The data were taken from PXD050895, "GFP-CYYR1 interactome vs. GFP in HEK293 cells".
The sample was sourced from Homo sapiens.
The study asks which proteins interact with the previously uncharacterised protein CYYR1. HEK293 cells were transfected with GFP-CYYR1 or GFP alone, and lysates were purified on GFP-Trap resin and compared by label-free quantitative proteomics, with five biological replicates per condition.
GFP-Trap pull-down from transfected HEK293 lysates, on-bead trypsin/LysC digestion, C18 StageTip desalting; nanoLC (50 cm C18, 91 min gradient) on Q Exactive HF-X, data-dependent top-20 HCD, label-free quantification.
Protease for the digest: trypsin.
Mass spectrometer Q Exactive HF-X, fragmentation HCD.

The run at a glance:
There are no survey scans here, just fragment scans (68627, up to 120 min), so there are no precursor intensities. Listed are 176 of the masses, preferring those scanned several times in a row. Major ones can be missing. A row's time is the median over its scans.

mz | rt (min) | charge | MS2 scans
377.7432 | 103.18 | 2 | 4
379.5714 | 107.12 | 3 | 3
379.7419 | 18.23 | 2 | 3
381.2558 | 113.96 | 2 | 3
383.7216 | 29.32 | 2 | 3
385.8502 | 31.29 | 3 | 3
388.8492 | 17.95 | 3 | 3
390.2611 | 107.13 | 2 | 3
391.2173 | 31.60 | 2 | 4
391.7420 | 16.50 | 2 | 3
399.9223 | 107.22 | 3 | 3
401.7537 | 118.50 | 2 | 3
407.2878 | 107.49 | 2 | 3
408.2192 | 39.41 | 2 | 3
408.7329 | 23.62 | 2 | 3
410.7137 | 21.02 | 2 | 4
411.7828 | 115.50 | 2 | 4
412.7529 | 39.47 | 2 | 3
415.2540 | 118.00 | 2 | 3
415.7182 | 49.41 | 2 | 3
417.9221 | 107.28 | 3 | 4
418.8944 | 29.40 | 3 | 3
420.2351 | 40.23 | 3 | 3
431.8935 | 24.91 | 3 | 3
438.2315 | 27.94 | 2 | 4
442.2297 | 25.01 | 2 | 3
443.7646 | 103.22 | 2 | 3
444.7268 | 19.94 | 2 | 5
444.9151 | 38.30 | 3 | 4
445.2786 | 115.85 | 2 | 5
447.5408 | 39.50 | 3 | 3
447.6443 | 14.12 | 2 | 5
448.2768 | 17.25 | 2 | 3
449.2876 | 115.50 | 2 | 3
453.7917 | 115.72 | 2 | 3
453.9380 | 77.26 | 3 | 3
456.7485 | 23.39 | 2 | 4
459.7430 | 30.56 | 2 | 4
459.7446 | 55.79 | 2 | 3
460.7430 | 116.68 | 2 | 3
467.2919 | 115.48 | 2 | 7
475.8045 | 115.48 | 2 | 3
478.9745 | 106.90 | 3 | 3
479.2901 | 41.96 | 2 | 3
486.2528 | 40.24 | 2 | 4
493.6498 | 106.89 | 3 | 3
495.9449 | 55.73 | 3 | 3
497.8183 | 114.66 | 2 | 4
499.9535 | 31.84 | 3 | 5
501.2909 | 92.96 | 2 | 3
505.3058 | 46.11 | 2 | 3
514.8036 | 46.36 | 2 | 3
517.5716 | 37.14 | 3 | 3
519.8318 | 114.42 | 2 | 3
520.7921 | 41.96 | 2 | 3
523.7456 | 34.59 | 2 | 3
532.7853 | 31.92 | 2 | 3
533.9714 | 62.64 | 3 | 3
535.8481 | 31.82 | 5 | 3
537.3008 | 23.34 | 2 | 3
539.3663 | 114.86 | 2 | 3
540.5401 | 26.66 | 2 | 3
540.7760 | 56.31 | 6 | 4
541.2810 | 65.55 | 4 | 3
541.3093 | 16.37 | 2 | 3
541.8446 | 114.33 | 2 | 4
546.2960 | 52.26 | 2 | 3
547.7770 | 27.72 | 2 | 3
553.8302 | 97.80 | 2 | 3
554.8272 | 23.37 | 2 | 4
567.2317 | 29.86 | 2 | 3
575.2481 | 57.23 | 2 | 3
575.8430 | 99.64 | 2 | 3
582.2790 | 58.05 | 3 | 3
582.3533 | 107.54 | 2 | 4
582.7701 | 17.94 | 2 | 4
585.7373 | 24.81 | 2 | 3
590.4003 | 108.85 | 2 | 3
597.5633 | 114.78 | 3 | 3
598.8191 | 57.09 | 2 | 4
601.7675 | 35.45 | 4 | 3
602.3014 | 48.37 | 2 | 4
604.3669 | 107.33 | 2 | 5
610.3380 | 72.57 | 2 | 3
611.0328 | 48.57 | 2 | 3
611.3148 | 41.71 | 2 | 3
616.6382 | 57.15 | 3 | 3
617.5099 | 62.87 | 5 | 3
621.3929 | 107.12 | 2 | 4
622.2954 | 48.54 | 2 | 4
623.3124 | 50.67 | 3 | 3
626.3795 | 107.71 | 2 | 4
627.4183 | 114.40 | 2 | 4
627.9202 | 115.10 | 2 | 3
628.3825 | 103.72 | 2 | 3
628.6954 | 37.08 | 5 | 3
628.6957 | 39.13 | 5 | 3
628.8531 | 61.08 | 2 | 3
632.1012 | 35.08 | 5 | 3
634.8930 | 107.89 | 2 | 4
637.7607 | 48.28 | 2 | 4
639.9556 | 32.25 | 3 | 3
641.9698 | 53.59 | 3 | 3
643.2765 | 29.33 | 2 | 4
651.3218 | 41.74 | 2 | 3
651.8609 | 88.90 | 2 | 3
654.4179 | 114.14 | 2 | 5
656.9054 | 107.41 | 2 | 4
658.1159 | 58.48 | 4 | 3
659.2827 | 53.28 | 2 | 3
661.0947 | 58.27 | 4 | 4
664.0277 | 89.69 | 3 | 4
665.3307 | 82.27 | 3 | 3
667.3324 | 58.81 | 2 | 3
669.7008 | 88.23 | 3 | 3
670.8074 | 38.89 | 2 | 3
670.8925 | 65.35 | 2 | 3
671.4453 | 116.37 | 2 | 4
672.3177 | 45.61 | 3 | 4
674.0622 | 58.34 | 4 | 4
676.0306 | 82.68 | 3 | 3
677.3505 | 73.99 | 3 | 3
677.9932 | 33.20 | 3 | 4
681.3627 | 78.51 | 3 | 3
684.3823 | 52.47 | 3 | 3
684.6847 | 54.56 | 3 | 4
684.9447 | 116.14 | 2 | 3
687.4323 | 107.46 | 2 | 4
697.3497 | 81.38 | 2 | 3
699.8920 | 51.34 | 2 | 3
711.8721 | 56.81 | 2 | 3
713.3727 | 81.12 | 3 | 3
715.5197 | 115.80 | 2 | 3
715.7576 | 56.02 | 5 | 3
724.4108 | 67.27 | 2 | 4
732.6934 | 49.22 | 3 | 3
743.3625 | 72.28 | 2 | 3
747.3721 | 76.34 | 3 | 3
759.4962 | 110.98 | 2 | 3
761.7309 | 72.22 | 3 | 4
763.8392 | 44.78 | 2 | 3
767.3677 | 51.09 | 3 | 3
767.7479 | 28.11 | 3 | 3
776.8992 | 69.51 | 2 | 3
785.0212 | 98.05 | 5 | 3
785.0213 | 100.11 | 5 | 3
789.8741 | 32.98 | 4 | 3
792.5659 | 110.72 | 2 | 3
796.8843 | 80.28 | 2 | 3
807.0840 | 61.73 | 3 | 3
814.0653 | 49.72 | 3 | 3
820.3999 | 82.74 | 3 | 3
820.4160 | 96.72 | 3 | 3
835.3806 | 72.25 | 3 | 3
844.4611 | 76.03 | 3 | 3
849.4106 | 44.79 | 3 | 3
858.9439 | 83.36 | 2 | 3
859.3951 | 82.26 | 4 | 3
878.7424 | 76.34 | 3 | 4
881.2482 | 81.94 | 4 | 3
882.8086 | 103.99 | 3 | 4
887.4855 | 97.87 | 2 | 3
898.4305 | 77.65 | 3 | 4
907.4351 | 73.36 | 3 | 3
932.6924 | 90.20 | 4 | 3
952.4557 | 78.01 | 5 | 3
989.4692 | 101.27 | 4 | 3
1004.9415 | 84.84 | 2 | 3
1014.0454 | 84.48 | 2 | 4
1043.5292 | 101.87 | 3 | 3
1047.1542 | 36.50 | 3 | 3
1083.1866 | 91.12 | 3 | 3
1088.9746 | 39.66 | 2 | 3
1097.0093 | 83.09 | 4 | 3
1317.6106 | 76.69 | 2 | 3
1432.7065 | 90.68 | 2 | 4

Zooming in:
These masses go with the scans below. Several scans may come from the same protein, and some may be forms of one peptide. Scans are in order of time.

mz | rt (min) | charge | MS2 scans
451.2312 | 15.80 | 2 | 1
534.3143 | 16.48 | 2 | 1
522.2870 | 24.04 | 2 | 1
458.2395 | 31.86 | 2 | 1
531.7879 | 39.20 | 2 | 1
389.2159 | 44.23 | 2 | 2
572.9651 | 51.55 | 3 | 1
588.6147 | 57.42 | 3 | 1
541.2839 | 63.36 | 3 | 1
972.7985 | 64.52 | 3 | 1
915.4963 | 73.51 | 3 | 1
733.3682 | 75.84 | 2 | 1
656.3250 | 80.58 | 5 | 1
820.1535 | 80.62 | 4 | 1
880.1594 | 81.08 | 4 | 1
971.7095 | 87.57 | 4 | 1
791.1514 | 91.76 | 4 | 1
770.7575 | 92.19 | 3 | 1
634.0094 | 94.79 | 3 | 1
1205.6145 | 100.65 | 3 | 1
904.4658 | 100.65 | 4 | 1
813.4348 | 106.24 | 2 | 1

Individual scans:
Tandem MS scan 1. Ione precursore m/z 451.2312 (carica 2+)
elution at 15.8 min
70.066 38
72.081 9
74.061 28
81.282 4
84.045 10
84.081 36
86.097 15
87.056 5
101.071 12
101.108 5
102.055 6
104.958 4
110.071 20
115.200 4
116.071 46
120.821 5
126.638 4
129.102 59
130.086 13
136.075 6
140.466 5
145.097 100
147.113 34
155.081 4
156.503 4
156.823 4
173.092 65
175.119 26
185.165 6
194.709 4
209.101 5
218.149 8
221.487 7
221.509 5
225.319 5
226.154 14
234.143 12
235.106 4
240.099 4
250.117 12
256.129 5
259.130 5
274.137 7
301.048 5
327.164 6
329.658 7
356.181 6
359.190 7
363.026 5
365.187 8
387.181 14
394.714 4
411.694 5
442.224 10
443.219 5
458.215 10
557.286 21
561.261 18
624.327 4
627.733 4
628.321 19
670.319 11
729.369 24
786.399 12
What each peak is:
72.081: immonium V
74.061: a1
84.081: immonium K-NH3
101.108: immonium K
110.071: immonium H
129.102: y1-H2O
130.086: y1-NH3
145.097: a2
147.113: y1
155.081: b2-H2O
173.092: b2
209.101: AH internal
250.117: y2
256.129: b3-H2O
274.137: b3
327.164: b4-H2O
356.181: y7-H2O++
365.187: y7++
387.181: y3
442.224: parent-H2O++
458.215: y4
557.286: y5
628.321: y6
729.369: y7
Proposed peptide: TATAVAHCK (confident, 99%)
Protein: Small ribosomal subunit protein uS9 (RPS16, P62249)

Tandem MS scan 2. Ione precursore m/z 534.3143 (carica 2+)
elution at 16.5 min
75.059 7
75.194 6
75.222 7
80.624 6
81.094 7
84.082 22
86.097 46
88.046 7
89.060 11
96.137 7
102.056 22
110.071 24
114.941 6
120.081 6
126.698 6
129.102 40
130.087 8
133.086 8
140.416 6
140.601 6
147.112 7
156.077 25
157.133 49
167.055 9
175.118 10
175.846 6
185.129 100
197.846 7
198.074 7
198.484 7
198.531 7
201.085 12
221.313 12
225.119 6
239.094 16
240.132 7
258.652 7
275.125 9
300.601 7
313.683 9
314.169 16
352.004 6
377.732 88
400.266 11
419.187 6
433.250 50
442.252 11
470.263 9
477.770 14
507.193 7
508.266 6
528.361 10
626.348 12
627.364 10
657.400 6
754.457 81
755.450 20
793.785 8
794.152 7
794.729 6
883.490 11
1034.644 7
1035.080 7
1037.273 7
What each peak is:
84.082: immonium K-NH3
86.097: immonium L/I
102.056: immonium E
129.102: y1-H2O
130.087: y1-NH3
147.112: y1
157.133: a2
185.129: b2
201.085: AE internal
314.169: b3
377.732: y6++
400.266: y3
433.250: y7-H2O++
442.252: y7++
477.770: y8++
528.361: y4
657.400: y5
754.457: y6
883.490: y7
Proposed peptide: LAEPEKPRK (confident, 99%)
Protein: E3 ubiquitin-protein ligase makorin-2 (MKRN2, Q9H000)

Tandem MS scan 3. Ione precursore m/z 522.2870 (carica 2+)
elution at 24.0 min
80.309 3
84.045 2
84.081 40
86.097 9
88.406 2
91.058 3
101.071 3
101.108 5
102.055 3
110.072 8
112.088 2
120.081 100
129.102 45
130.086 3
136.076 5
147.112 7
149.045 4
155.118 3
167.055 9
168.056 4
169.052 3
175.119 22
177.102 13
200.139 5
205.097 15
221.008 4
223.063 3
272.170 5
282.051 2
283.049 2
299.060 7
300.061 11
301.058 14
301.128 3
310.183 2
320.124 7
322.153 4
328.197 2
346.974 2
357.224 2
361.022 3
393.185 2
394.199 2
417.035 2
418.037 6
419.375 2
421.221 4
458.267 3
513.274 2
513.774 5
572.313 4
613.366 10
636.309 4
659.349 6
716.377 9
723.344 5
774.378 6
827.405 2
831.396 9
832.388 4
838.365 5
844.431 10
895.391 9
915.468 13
What each peak is:
84.045: immonium E-H2O
84.081: immonium K-NH3
86.097: immonium L/I
101.071: immonium Q
101.108: a1
102.055: immonium E
112.088: immonium R-NH3
175.119: y1
200.139: b2
310.183: b3-H2O
328.197: b3
513.774: parent-NH3++
613.366: y5
716.377: y6
827.405: y7-NH3
844.431: y7
915.468: y8
Proposed peptide: KAQCPIVER (confident, 99%)
Protein: Small ribosomal subunit protein uS7 (RPS5, P46782)
Probably mixed in: FGDSNTVM[+15.9949]R (2+), giving b2 205.097, b3 320.124, y2 322.153, y3 421.221, y5 636.309, y6 723.344, y7 838.365, y8 895.391

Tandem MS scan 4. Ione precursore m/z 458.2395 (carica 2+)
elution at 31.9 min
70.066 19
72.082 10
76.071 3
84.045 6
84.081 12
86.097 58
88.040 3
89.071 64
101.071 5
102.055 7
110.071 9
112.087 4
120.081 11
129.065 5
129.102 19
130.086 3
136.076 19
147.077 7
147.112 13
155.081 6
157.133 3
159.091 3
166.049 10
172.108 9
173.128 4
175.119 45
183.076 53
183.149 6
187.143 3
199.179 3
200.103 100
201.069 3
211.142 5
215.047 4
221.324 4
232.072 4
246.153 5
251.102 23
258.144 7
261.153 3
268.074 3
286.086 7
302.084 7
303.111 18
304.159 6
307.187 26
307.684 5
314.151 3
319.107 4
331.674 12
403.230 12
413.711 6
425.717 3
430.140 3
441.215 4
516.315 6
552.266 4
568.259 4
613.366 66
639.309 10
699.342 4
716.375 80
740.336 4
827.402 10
Compared with scan 3, this peptide measures about 128.10 Da lighter. The peaks in common include that scan's y1, y5 and y6. Moved by the same mass: scan 3's b3 to 200.103 (b2 here).
What each peak is:
70.066: immonium P
72.082: immonium V
84.045: immonium E-H2O
86.097: immonium L/I
101.071: immonium Q
102.055: immonium E
112.087: immonium R-NH3
172.108: a2
175.119: y1
183.076: b2-NH3
183.149: PI-CO internal
200.103: b2
201.069: CP internal
211.142: PI internal
232.072: QC internal
286.086: b3-NH3
303.111: b3
304.159: y2
307.187: y5++
314.151: CPI internal
403.230: y3
413.711: y7-H2O++
516.315: y4
613.366: y5
699.342: y6-NH3
716.375: y6
827.402: y7-NH3
Proposed peptide: AQCPIVER (confident, 99%)
Protein: Small ribosomal subunit protein uS7 (RPS5, P46782)

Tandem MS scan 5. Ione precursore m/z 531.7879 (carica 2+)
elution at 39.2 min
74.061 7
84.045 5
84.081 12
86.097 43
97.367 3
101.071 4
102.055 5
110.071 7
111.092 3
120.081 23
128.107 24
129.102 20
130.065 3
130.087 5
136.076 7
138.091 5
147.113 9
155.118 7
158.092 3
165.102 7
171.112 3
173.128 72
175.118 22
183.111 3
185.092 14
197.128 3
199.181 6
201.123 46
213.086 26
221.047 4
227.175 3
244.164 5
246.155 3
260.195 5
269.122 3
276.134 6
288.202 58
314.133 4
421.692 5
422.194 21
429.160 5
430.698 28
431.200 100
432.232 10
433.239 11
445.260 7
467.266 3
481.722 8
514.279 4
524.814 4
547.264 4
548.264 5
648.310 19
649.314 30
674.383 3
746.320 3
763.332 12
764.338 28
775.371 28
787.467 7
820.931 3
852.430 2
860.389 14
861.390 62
What each peak is:
84.045: immonium E-H2O
86.097: immonium L/I
102.055: a1
120.081: immonium F
158.092: y1-NH3
175.118: y1
269.122: b2-NH3
276.134: FAG internal
288.202: y2
467.266: y8++
775.371: b7
Proposed peptide: ERFAGVDIR (probable, 90%)
Protein: Small ribosomal subunit protein uS9 (RPS16, P62249)
Probably mixed in: VTPDTDWAR (2+), giving b2 201.123, y2 246.155, y4 547.264, y5 648.310, y6 763.332, y7 860.389

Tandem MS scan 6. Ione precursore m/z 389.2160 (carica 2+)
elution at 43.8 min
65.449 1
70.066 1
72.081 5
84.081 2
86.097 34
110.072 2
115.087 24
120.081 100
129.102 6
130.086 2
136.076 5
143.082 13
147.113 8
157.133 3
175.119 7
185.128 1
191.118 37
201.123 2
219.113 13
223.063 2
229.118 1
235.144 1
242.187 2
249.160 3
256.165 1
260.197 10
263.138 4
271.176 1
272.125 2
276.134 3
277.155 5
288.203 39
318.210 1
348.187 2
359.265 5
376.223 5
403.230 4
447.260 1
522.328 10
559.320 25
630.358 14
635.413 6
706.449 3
What each peak is:
72.081: immonium V
86.097: immonium L/I
120.081: immonium F
175.119: y1
191.118: a2
201.123: DI-CO internal
219.113: b2
229.118: DI internal
271.176: y2-NH3
272.125: GVD internal
276.134: b3
288.203: y2
403.230: y3
559.320: y5
630.358: y6
Proposed peptide: FAGVDIR (confident, 99%)
Protein: Small ribosomal subunit protein uS9 (RPS16, P62249)

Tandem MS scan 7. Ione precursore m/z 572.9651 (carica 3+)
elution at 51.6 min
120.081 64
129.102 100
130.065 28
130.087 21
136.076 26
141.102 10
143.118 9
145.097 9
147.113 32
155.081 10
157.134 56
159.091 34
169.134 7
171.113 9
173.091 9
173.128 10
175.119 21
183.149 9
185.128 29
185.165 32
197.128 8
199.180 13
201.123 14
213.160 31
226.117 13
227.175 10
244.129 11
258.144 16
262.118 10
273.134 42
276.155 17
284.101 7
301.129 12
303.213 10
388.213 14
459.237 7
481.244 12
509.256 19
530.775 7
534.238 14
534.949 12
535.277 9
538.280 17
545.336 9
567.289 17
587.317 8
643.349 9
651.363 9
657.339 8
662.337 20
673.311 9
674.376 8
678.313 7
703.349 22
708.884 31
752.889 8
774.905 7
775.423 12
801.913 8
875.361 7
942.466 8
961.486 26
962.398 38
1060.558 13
What each peak is:
129.102: y1-H2O
130.087: y1-NH3
147.113: y1
159.091: immonium W
258.144: y2-H2O
273.134: a2
276.155: y2
284.101: b2-NH3
301.129: b2
388.213: y6++
481.244: y8++
530.775: y9++
534.238: y4
534.949: y13+++
567.289: parent-NH3+++
587.317: y10++
651.363: y11++
657.339: b5
662.337: y5
708.884: y12++
775.423: y6
801.913: y13++
942.466: b8
961.486: y8
1060.558: y9
Proposed peptide: NWDKLVGEIKEEEK (confident, 99%)
Protein: Protein SGT1 homolog (SUGT1, Q9Y2Z0)

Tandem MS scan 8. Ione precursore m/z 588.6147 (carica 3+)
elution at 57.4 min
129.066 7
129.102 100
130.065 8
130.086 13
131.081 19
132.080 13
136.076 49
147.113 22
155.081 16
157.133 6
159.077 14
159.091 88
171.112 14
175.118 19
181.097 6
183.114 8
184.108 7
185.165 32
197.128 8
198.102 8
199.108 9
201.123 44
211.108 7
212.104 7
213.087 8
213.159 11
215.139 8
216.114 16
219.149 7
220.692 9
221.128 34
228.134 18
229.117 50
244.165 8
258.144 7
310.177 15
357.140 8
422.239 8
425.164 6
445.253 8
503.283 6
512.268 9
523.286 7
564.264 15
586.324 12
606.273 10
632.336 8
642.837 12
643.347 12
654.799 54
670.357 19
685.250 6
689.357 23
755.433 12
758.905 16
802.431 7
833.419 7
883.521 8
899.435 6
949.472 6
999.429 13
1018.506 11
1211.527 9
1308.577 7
What each peak is:
136.076: immonium Y
159.091: immonium W
201.123: a2
211.108: b2-H2O
229.117: b2
310.177: y2
422.239: INPP internal
425.164: PPDD internal
606.273: y9++
632.336: b6-H2O
654.799: y10++
685.250: PPDDME internal
1211.527: y9
1308.577: y10
Proposed peptide: VEINPPDDMEWKKY (probable, 90%)
Protein: Protein SGT1 homolog (SUGT1, Q9Y2Z0)

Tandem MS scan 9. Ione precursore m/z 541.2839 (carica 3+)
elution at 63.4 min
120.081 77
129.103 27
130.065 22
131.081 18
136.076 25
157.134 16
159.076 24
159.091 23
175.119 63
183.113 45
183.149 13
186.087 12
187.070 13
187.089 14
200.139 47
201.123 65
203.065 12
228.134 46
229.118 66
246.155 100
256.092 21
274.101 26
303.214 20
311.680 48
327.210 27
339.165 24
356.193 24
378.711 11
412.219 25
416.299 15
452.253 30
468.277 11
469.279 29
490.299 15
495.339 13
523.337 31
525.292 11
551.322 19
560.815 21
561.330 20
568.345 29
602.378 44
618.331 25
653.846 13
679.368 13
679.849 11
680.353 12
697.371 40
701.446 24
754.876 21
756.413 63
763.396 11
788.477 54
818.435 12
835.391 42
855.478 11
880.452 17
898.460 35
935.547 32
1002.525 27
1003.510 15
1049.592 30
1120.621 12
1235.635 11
What each peak is:
120.081: immonium F
131.081: SA-CO internal
159.076: SA internal
159.091: immonium W
175.119: y1
186.087: AN internal
187.070: AD internal
200.139: y3-NH3++
201.123: a2
203.065: DS internal
229.118: b2
256.092: DSA-H2O internal
274.101: DSA internal
303.214: y2
416.299: y3
468.277: y7++
525.292: y8++
560.815: y9++
602.378: y4
618.331: y10++
653.846: y11++
697.371: y12++
701.446: y5
754.876: y13++
788.477: y6
935.547: y7
1049.592: y8
1120.621: y9
1235.635: y10
Proposed peptide: LDSADANFSVWIKR (confident, 99%)
Protein: a variant or close relative of Protein SGT1 homolog (SUGT1, Q9Y2Z0)

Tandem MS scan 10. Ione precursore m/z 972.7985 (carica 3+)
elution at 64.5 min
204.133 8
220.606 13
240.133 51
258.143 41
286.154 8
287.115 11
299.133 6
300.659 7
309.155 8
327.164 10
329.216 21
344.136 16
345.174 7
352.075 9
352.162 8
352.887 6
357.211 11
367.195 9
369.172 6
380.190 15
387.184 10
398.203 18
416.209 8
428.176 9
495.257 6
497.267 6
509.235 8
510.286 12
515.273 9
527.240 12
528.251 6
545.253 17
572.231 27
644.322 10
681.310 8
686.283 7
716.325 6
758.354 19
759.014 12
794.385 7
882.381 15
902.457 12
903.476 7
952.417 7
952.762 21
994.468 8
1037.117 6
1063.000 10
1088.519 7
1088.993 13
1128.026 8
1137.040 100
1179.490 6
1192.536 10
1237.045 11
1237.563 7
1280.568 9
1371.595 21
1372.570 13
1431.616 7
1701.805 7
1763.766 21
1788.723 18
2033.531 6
What each peak is:
240.133: b3-H2O
258.143: b3
287.115: y2
329.216: a4
344.136: y3
345.174: SAVS internal
357.211: b4
387.184: VSAE internal
497.267: b6-H2O
510.286: PPTTL internal
515.273: b6
572.231: y5
644.322: b7
686.283: y6
882.381: y17++
1088.519: y21++
1128.026: y22-H2O++
1137.040: y22++
1192.536: y23-H2O++
1280.568: y25++
1371.595: y13
1763.766: y17
Proposed peptide: VSAVSAEPPTTLPGTHPGLSETTNPMGHM (probable, 90%)
Protein: Transcription factor 12 (TCF12, Q99081)

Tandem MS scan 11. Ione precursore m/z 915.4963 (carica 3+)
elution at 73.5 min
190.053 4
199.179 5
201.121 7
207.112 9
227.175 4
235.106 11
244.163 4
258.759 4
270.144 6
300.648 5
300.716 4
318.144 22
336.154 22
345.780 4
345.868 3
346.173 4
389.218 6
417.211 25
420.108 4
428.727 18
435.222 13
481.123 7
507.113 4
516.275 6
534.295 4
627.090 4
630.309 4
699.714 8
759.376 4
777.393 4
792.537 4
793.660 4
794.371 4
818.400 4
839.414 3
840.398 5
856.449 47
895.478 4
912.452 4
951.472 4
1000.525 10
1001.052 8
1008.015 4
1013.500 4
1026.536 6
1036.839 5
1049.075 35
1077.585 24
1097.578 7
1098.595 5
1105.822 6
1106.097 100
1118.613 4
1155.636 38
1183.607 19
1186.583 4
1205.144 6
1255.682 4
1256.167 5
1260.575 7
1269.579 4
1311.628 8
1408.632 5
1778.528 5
What each peak is:
201.121: TV internal
207.112: a2
235.106: b2
318.144: b3-H2O
336.154: b3
417.211: b4-H2O
428.727: y8++
435.222: b4
516.275: b5-H2O
534.295: b5
839.414: y8-NH3
856.449: y8
895.478: b19++
1049.075: y21++
1077.585: y22++
1097.578: y11
1106.097: y23++
1155.636: y24++
1205.144: y25++
1255.682: y26++
Proposed peptide: AYTVVGGPPGGPPVRELAAVPPELTGSR (probable, 90%)
Protein: Segment polarity protein dishevelled homolog DVL-1 (DVL1, O14640) (or a close relative)

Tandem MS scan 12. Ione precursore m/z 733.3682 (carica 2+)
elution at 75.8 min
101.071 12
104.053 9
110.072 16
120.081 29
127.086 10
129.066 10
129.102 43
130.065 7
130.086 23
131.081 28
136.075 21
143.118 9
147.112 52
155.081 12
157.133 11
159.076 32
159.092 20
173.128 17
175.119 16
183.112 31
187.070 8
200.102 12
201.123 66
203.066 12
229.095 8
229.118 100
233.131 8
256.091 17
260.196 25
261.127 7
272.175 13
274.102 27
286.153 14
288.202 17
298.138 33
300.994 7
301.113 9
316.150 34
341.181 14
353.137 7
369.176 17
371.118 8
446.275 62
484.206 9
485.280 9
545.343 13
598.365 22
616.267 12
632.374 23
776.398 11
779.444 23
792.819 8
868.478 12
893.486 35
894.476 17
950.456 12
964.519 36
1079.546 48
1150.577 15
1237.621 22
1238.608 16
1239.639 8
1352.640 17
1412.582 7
Against scan 9, the neutral mass is about 156.11 Da lighter. The peaks in common include that scan's b2. Shifted by that mass: that scan's y3 to 260.196 (y2 here), y4 to 446.275 (y3 here), y5 to 545.343 (y4 here), y6 to 632.374 (y5 here), y7 to 779.444 (y6 here).
What each peak is:
120.081: immonium F
129.102: y1-H2O
130.086: y1-NH3
131.081: SA-CO internal
147.112: y1
159.076: SA internal
159.092: immonium W
187.070: AD internal
201.123: a2
203.066: DS internal
229.118: b2
256.091: DSA-H2O internal
260.196: y2
274.102: DSA internal
286.153: VW internal
298.138: b3-H2O
301.113: DAN internal
316.150: b3
369.176: b4-H2O
446.275: y3
484.206: b5-H2O
545.343: y4
632.374: y5
779.444: y6
893.486: y7
964.519: y8
1079.546: y9
1150.577: y10
1237.621: y11
1352.640: y12
Proposed peptide: LDSADANFSVWIK (confident, 99%)
Protein: a variant or close relative of Protein SGT1 homolog (SUGT1, Q9Y2Z0)

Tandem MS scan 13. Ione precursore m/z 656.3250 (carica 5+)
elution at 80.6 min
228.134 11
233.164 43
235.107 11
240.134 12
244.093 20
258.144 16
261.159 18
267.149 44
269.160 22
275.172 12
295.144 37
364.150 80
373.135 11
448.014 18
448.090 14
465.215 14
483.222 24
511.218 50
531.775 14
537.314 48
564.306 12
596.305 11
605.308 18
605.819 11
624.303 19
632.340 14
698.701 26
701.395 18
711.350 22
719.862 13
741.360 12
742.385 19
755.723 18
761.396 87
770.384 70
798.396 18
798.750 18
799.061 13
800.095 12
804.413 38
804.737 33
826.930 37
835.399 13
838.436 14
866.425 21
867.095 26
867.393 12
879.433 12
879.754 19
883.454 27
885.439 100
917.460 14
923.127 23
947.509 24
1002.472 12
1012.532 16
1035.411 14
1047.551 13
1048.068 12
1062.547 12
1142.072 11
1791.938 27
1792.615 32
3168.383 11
What each peak is:
228.134: IGG internal
233.164: FI-CO internal
235.107: FS internal
244.093: GGE internal
258.144: y2-NH3
261.159: FI internal
267.149: FF-CO internal
275.172: y2
295.144: FF internal
364.150: b3
373.135: GGEE internal
483.222: a4
511.218: b4
531.775: y9++
596.305: y10-H2O++
605.308: y10++
624.303: b5
698.701: y18+++
701.395: y6
711.350: y12-NH3++
719.862: y12++
742.385: y19+++
761.396: y20+++
770.384: y13++
804.413: y21+++
826.930: y14++
866.425: y23+++
867.393: b8
885.439: y24+++
923.127: y25+++
947.509: y16++
1047.551: y18++
1062.547: y9
Proposed peptide: TDFFIGGEEGMAEKLITQTFSHHNQLAQK (confident, 99%)
Protein: Nuclear migration protein nudC (NUDC, Q9Y266)

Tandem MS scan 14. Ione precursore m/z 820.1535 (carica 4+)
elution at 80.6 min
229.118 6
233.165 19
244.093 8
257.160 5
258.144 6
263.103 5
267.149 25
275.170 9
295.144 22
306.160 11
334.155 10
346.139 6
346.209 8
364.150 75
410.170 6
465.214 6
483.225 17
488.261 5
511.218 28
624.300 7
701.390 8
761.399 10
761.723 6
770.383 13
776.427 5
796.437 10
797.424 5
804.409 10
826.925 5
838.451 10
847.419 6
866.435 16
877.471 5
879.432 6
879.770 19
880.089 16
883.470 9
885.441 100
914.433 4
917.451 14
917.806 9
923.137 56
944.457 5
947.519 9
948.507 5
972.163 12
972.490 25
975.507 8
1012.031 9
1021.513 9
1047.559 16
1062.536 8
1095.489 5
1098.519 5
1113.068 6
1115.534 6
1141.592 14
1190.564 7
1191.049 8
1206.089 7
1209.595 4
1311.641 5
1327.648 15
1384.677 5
The same neutral mass as scan 13, in a different charge state and at about the same time. Recurring here: scan 13's y14++, y16++, y18++, y20+++, y21+++, y23+++, y24+++ and y25+++.
What each peak is:
244.093: GGE internal
257.160: y2-H2O
258.144: y2-NH3
263.103: DF internal
267.149: FF-CO internal
275.170: y2
295.144: FF internal
346.139: b3-H2O
346.209: y3
364.150: b3
410.170: DFF internal
483.225: a4
488.261: y8++
511.218: b4
624.300: b5
701.390: y6
761.399: y20+++
770.383: y13++
804.409: y21+++
826.925: y14++
838.451: y7
847.419: y22+++
866.435: y23+++
883.470: y15++
885.441: y24+++
923.137: y25+++
947.519: y16++
972.163: y26+++
972.490: y26+++ isotope
975.507: y8
1012.031: y17++
1047.559: y18++
1062.536: y9
1113.068: y19++
1141.592: y20++
1206.089: y21++
1209.595: y10
1327.648: y24++
Proposed peptide: TDFFIGGEEGMAEKLITQTFSHHNQLAQK (confident, 99%)
Protein: Nuclear migration protein nudC (NUDC, Q9Y266)

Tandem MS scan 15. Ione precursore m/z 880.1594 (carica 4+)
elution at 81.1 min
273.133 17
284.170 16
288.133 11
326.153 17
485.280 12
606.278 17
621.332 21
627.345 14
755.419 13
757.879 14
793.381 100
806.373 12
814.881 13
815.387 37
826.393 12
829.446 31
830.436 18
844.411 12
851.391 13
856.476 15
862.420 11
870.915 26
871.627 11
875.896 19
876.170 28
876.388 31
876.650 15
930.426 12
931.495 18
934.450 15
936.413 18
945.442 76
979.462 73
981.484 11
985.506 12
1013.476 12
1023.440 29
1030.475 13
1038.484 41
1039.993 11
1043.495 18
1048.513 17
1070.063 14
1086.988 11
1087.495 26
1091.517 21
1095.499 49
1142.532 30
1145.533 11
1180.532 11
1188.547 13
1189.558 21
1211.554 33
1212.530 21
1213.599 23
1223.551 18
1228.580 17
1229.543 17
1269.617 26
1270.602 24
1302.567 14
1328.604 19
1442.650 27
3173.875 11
What each peak is:
284.170: y2
485.280: y8++
606.278: b10-H2O++
621.332: b5
627.345: y5
757.879: y13++
793.381: b7
806.373: b13-NH3++
814.881: b13++
815.387: y14++
856.476: y7
870.915: y15-H2O++
875.896: parent-NH3++++
936.413: b15-NH3++
945.442: y16++
979.462: b8
1038.484: y17++
1086.988: y18-NH3++
1087.495: y18-NH3++ isotope
1095.499: y18++
1142.532: b9
1188.547: y20++
1211.554: b10-H2O
1212.530: b10-NH3
1229.543: b10
1328.604: b11
1442.650: b12
Proposed peptide: RSTYLGDWYSVNWMEDSDVEDLTKETLHK (probable, 90%)
Protein: Legumain (LGMN, Q99538)

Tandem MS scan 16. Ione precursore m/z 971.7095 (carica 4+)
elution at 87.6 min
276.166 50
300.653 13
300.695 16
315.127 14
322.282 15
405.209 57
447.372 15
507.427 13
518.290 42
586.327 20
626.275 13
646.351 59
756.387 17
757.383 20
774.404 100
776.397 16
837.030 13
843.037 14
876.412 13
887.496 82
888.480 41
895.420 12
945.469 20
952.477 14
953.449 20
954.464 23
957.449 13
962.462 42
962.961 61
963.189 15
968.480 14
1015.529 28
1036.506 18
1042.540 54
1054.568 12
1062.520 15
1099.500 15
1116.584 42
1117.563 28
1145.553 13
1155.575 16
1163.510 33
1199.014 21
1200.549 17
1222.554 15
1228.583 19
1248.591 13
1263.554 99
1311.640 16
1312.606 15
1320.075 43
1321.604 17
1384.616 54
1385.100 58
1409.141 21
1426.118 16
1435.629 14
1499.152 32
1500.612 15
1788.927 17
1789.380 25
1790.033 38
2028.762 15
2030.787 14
What each peak is:
276.166: y2
315.127: b3
405.209: y3
518.290: y4
646.351: y5
756.387: y6-H2O
757.383: y6-NH3
774.404: y6
887.496: y7
895.420: y22+++
1116.584: y9
1163.510: b19++
1199.014: b20++
1200.549: b10
1228.583: y30+++
1263.554: b21++
1320.075: b22++
1384.616: b23++
1426.118: b24-H2O++
1499.152: b25++
Proposed peptide: AENTQEELREFQEGSREYEAELETQLQQIETR (probable, 90%)
Protein: Nuclear distribution protein nudE homolog 1 (NDE1, Q9NXR1)

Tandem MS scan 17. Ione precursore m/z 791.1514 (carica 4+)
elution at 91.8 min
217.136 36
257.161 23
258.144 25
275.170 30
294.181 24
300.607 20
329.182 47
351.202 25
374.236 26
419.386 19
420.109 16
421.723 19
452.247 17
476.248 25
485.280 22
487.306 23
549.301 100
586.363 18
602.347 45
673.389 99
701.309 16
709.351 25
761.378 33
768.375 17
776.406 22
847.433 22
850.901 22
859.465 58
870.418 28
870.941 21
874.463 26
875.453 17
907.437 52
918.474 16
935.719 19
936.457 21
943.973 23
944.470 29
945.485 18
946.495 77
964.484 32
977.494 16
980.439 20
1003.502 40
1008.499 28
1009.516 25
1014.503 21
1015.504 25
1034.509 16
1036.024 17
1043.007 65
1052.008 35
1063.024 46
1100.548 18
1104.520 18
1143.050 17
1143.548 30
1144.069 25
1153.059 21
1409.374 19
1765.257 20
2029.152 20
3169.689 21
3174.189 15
What each peak is:
257.161: y2-H2O
258.144: y2-NH3
275.170: y2
329.182: AKE internal
374.236: y3
421.723: y7-NH3++
602.347: y5
673.389: y6
761.378: b7
768.375: b20+++
859.465: y7
874.463: b8
943.973: b16++
944.470: b16++ isotope
946.495: y8
1003.502: b9
1008.499: b17++
1014.503: y17-H2O++
1043.007: b18-H2O++
1052.008: b18++
1143.050: b20-H2O++
1143.548: b20-NH3++
Proposed peptide: LGAKEDFLEIQNHPFFESLSWADLVQK (probable, 90%)
Protein: Serine/threonine-protein kinase Sgk3 (SGK3, Q96BR1)

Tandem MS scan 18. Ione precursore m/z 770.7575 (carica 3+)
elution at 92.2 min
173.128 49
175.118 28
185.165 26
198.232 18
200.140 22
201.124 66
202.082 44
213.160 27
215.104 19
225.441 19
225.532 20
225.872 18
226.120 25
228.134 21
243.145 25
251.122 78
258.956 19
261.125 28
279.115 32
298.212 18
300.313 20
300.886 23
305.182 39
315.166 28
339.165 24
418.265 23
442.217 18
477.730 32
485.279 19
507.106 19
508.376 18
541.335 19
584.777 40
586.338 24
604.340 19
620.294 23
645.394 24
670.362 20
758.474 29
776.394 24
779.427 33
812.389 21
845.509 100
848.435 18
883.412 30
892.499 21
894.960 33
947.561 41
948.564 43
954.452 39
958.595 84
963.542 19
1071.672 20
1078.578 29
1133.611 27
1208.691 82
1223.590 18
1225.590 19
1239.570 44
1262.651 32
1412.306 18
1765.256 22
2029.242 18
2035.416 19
What each peak is:
200.140: y2-H2O
201.124: y2-NH3
226.120: b2-NH3
243.145: b2
298.212: AIL internal
305.182: y3
315.166: SLN internal
418.265: y4
442.217: b8++
477.730: b9++
584.777: b11++
620.294: b12++
645.394: y6
758.474: y7
812.389: b7
845.509: y8
883.412: b8
954.452: b9
958.595: y9
1071.672: y10
1239.570: b12
Proposed peptide: NKPEVDEAAVDAILSLNIISAK (confident, 99%)
Protein: Kinesin-like protein KIF1B (KIF1B, O60333)

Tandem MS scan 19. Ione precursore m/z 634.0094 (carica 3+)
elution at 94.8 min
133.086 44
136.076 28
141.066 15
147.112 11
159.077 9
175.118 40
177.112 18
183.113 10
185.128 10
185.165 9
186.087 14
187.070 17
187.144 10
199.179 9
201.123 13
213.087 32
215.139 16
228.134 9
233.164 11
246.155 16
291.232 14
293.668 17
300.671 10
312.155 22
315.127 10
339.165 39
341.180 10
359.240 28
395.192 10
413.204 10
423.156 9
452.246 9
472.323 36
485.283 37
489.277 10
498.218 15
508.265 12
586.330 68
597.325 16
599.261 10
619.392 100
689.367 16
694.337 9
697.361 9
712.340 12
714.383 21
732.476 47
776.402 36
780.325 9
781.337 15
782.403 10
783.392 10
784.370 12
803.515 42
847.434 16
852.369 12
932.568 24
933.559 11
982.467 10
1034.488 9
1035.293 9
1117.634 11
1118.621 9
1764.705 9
What each peak is:
159.077: a2
175.118: y1
183.113: VT-H2O internal
185.128: LA internal
186.087: GQ internal
187.070: b2
187.144: TL-CO internal
201.123: VT internal
213.087: DP internal
215.139: TL internal
246.155: y2
312.155: PDV internal
315.127: GQE internal
359.240: y3
413.204: PDVT internal
472.323: y4
498.218: b5
586.330: y11-NH3++
597.325: PDVTLA internal
599.261: b6
619.392: y5
694.337: b7-H2O
712.340: b7
732.476: y6
783.392: b8
803.515: y7
932.568: y8
1117.634: y10
Proposed peptide: ADPDVTLAGQEAIFILAR (confident, 99%)
Protein: DNA polymerase epsilon subunit 4 (POLE4, Q9NR33)

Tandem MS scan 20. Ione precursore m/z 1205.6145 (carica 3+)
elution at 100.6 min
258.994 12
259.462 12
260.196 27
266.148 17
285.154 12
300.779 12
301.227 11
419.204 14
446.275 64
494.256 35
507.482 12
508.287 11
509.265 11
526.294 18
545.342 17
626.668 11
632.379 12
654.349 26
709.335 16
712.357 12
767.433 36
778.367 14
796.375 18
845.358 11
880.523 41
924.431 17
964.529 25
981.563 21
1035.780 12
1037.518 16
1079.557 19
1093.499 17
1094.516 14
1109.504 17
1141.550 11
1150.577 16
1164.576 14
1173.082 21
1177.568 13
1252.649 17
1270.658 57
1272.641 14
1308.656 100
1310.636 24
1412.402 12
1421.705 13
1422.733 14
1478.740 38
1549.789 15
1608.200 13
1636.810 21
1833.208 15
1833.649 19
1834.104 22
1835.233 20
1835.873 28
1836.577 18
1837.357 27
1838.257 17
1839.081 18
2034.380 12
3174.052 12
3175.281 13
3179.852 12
What each peak is:
260.196: y2
266.148: PPA internal
285.154: b3
446.275: y3
494.256: PPALD internal
508.287: b6-H2O
509.265: b6-NH3
526.294: b6
545.342: y4
632.379: y5
654.349: b7
767.433: b8
880.523: b9
964.529: y8
981.563: b10
1079.557: y9
1150.577: y10
1164.576: y23-NH3++
1173.082: y23++
1252.649: b13-H2O
1270.658: b13
1308.656: y12
1421.705: y13
1478.740: y14
1549.789: y15
1636.810: y16
Proposed peptide: VGQAGLQLLTSSDPPALDSQSAGITGADANFSVWIK (confident, 99%)
Protein: Protein SGT1 homolog (SUGT1, Q9Y2Z0)

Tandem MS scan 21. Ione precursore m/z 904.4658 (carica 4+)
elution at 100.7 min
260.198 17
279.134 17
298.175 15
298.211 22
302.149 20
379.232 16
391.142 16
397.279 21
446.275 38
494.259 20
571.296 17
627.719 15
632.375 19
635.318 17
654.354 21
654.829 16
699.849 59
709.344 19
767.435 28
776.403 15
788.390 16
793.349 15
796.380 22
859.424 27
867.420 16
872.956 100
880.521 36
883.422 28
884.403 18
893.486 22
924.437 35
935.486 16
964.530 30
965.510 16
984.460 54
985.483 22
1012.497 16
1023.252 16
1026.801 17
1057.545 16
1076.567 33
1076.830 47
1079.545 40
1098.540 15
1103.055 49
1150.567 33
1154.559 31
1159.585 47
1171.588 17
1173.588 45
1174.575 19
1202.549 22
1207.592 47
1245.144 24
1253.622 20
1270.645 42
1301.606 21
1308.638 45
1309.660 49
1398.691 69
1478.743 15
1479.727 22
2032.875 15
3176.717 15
Same neutral mass as scan 20, at another charge and at about the same time. Shared peaks include that scan's y2, y3, y5, y8, y9, y10, y12 and y14.
What each peak is:
260.198: y2
379.232: PPAL internal
391.142: TSSD internal
446.275: y3
494.259: PPALD internal
632.375: y5
654.354: b7
654.829: y12++
767.435: b8
880.521: b9
893.486: y7
964.530: y8
1079.545: y9
1150.567: y10
1207.592: y11
1253.622: b13-NH3
1270.645: b13
1308.638: y12
1478.743: y14
Proposed peptide: VGQAGLQLLTSSDPPALDSQSAGITGADANFSVWIK (probable, 90%)
Protein: Protein SGT1 homolog (SUGT1, Q9Y2Z0)

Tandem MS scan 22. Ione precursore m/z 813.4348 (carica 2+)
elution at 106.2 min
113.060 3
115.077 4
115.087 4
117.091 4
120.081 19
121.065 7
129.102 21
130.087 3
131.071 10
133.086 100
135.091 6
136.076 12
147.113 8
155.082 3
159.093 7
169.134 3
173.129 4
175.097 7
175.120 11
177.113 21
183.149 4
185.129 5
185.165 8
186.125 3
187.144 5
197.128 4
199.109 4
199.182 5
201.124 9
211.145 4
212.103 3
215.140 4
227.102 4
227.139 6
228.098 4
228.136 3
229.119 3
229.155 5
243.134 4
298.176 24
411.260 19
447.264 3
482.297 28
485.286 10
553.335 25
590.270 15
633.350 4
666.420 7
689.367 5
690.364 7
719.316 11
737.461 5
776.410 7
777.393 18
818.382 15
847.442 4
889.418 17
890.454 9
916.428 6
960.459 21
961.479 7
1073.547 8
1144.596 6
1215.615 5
What each peak is:
175.120: y1
227.139: b2
298.176: b3
411.260: b4
482.297: b5
553.335: b6
590.270: y6
666.420: b7
719.316: y7
737.461: b8
818.382: y8
889.418: y9
960.459: y10
1073.547: y11
1215.615: y13
Proposed peptide: [+42.0106]-ALALAALAAVEPACGSR (confident, 99%)
Protein: NEDD4 family-interacting protein 1 (NDFIP1, Q9BT67)

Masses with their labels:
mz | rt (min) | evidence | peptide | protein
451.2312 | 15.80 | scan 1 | TATAVAHCK | RPS16
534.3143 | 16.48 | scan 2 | LAEPEKPRK | MKRN2
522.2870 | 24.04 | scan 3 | KAQCPIVER | RPS5
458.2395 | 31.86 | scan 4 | AQCPIVER | RPS5
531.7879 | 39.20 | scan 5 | ERFAGVDIR | RPS16
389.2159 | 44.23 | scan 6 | FAGVDIR | RPS16
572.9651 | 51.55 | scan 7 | NWDKLVGEIKEEEK | SUGT1
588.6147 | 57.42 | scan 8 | VEINPPDDMEWKKY | SUGT1
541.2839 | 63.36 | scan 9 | LDSADANFSVWIKR | a variant or close relative of SUGT1
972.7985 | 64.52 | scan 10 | VSAVSAEPPTTLPGTHPGLSETTNPMGHM | TCF12
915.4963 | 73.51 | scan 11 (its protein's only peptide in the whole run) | AYTVVGGPPGGPPVRELAAVPPELTGSR | DVL1 (or a close relative) (rests on one peptide)
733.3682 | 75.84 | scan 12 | LDSADANFSVWIK | a variant or close relative of SUGT1
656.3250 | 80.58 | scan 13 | TDFFIGGEEGMAEKLITQTFSHHNQLAQK | NUDC
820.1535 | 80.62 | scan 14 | TDFFIGGEEGMAEKLITQTFSHHNQLAQK | NUDC
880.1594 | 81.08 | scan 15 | RSTYLGDWYSVNWMEDSDVEDLTKETLHK | LGMN
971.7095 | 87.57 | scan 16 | AENTQEELREFQEGSREYEAELETQLQQIETR | NDE1
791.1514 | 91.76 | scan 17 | LGAKEDFLEIQNHPFFESLSWADLVQK | SGK3
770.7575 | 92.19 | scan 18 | NKPEVDEAAVDAILSLNIISAK | KIF1B
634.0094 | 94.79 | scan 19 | ADPDVTLAGQEAIFILAR | POLE4
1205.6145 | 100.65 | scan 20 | VGQAGLQLLTSSDPPALDSQSAGITGADANFSVWIK | SUGT1
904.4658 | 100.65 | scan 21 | VGQAGLQLLTSSDPPALDSQSAGITGADANFSVWIK | SUGT1
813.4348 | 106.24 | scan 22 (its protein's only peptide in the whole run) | [+42.0106]-ALALAALAAVEPACGSR | NDFIP1 (rests on one peptide)

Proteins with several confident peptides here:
- Scans 1, 5 and 6: 3 peptides of Small ribosomal subunit protein uS9 (RPS16, P62249). These scans cover residues 18-26 and 61-69 of its 146 residues.
- Scans 3 and 4: 2 peptides of Small ribosomal subunit protein uS7 (RPS5, P46782). These scans cover residues 63-71 of its 204 residues.
- Scans 7, 8, 9, 12, 20 and 21: 5 peptides of Protein SGT1 homolog (SUGT1, Q9Y2Z0) or of its close relatives.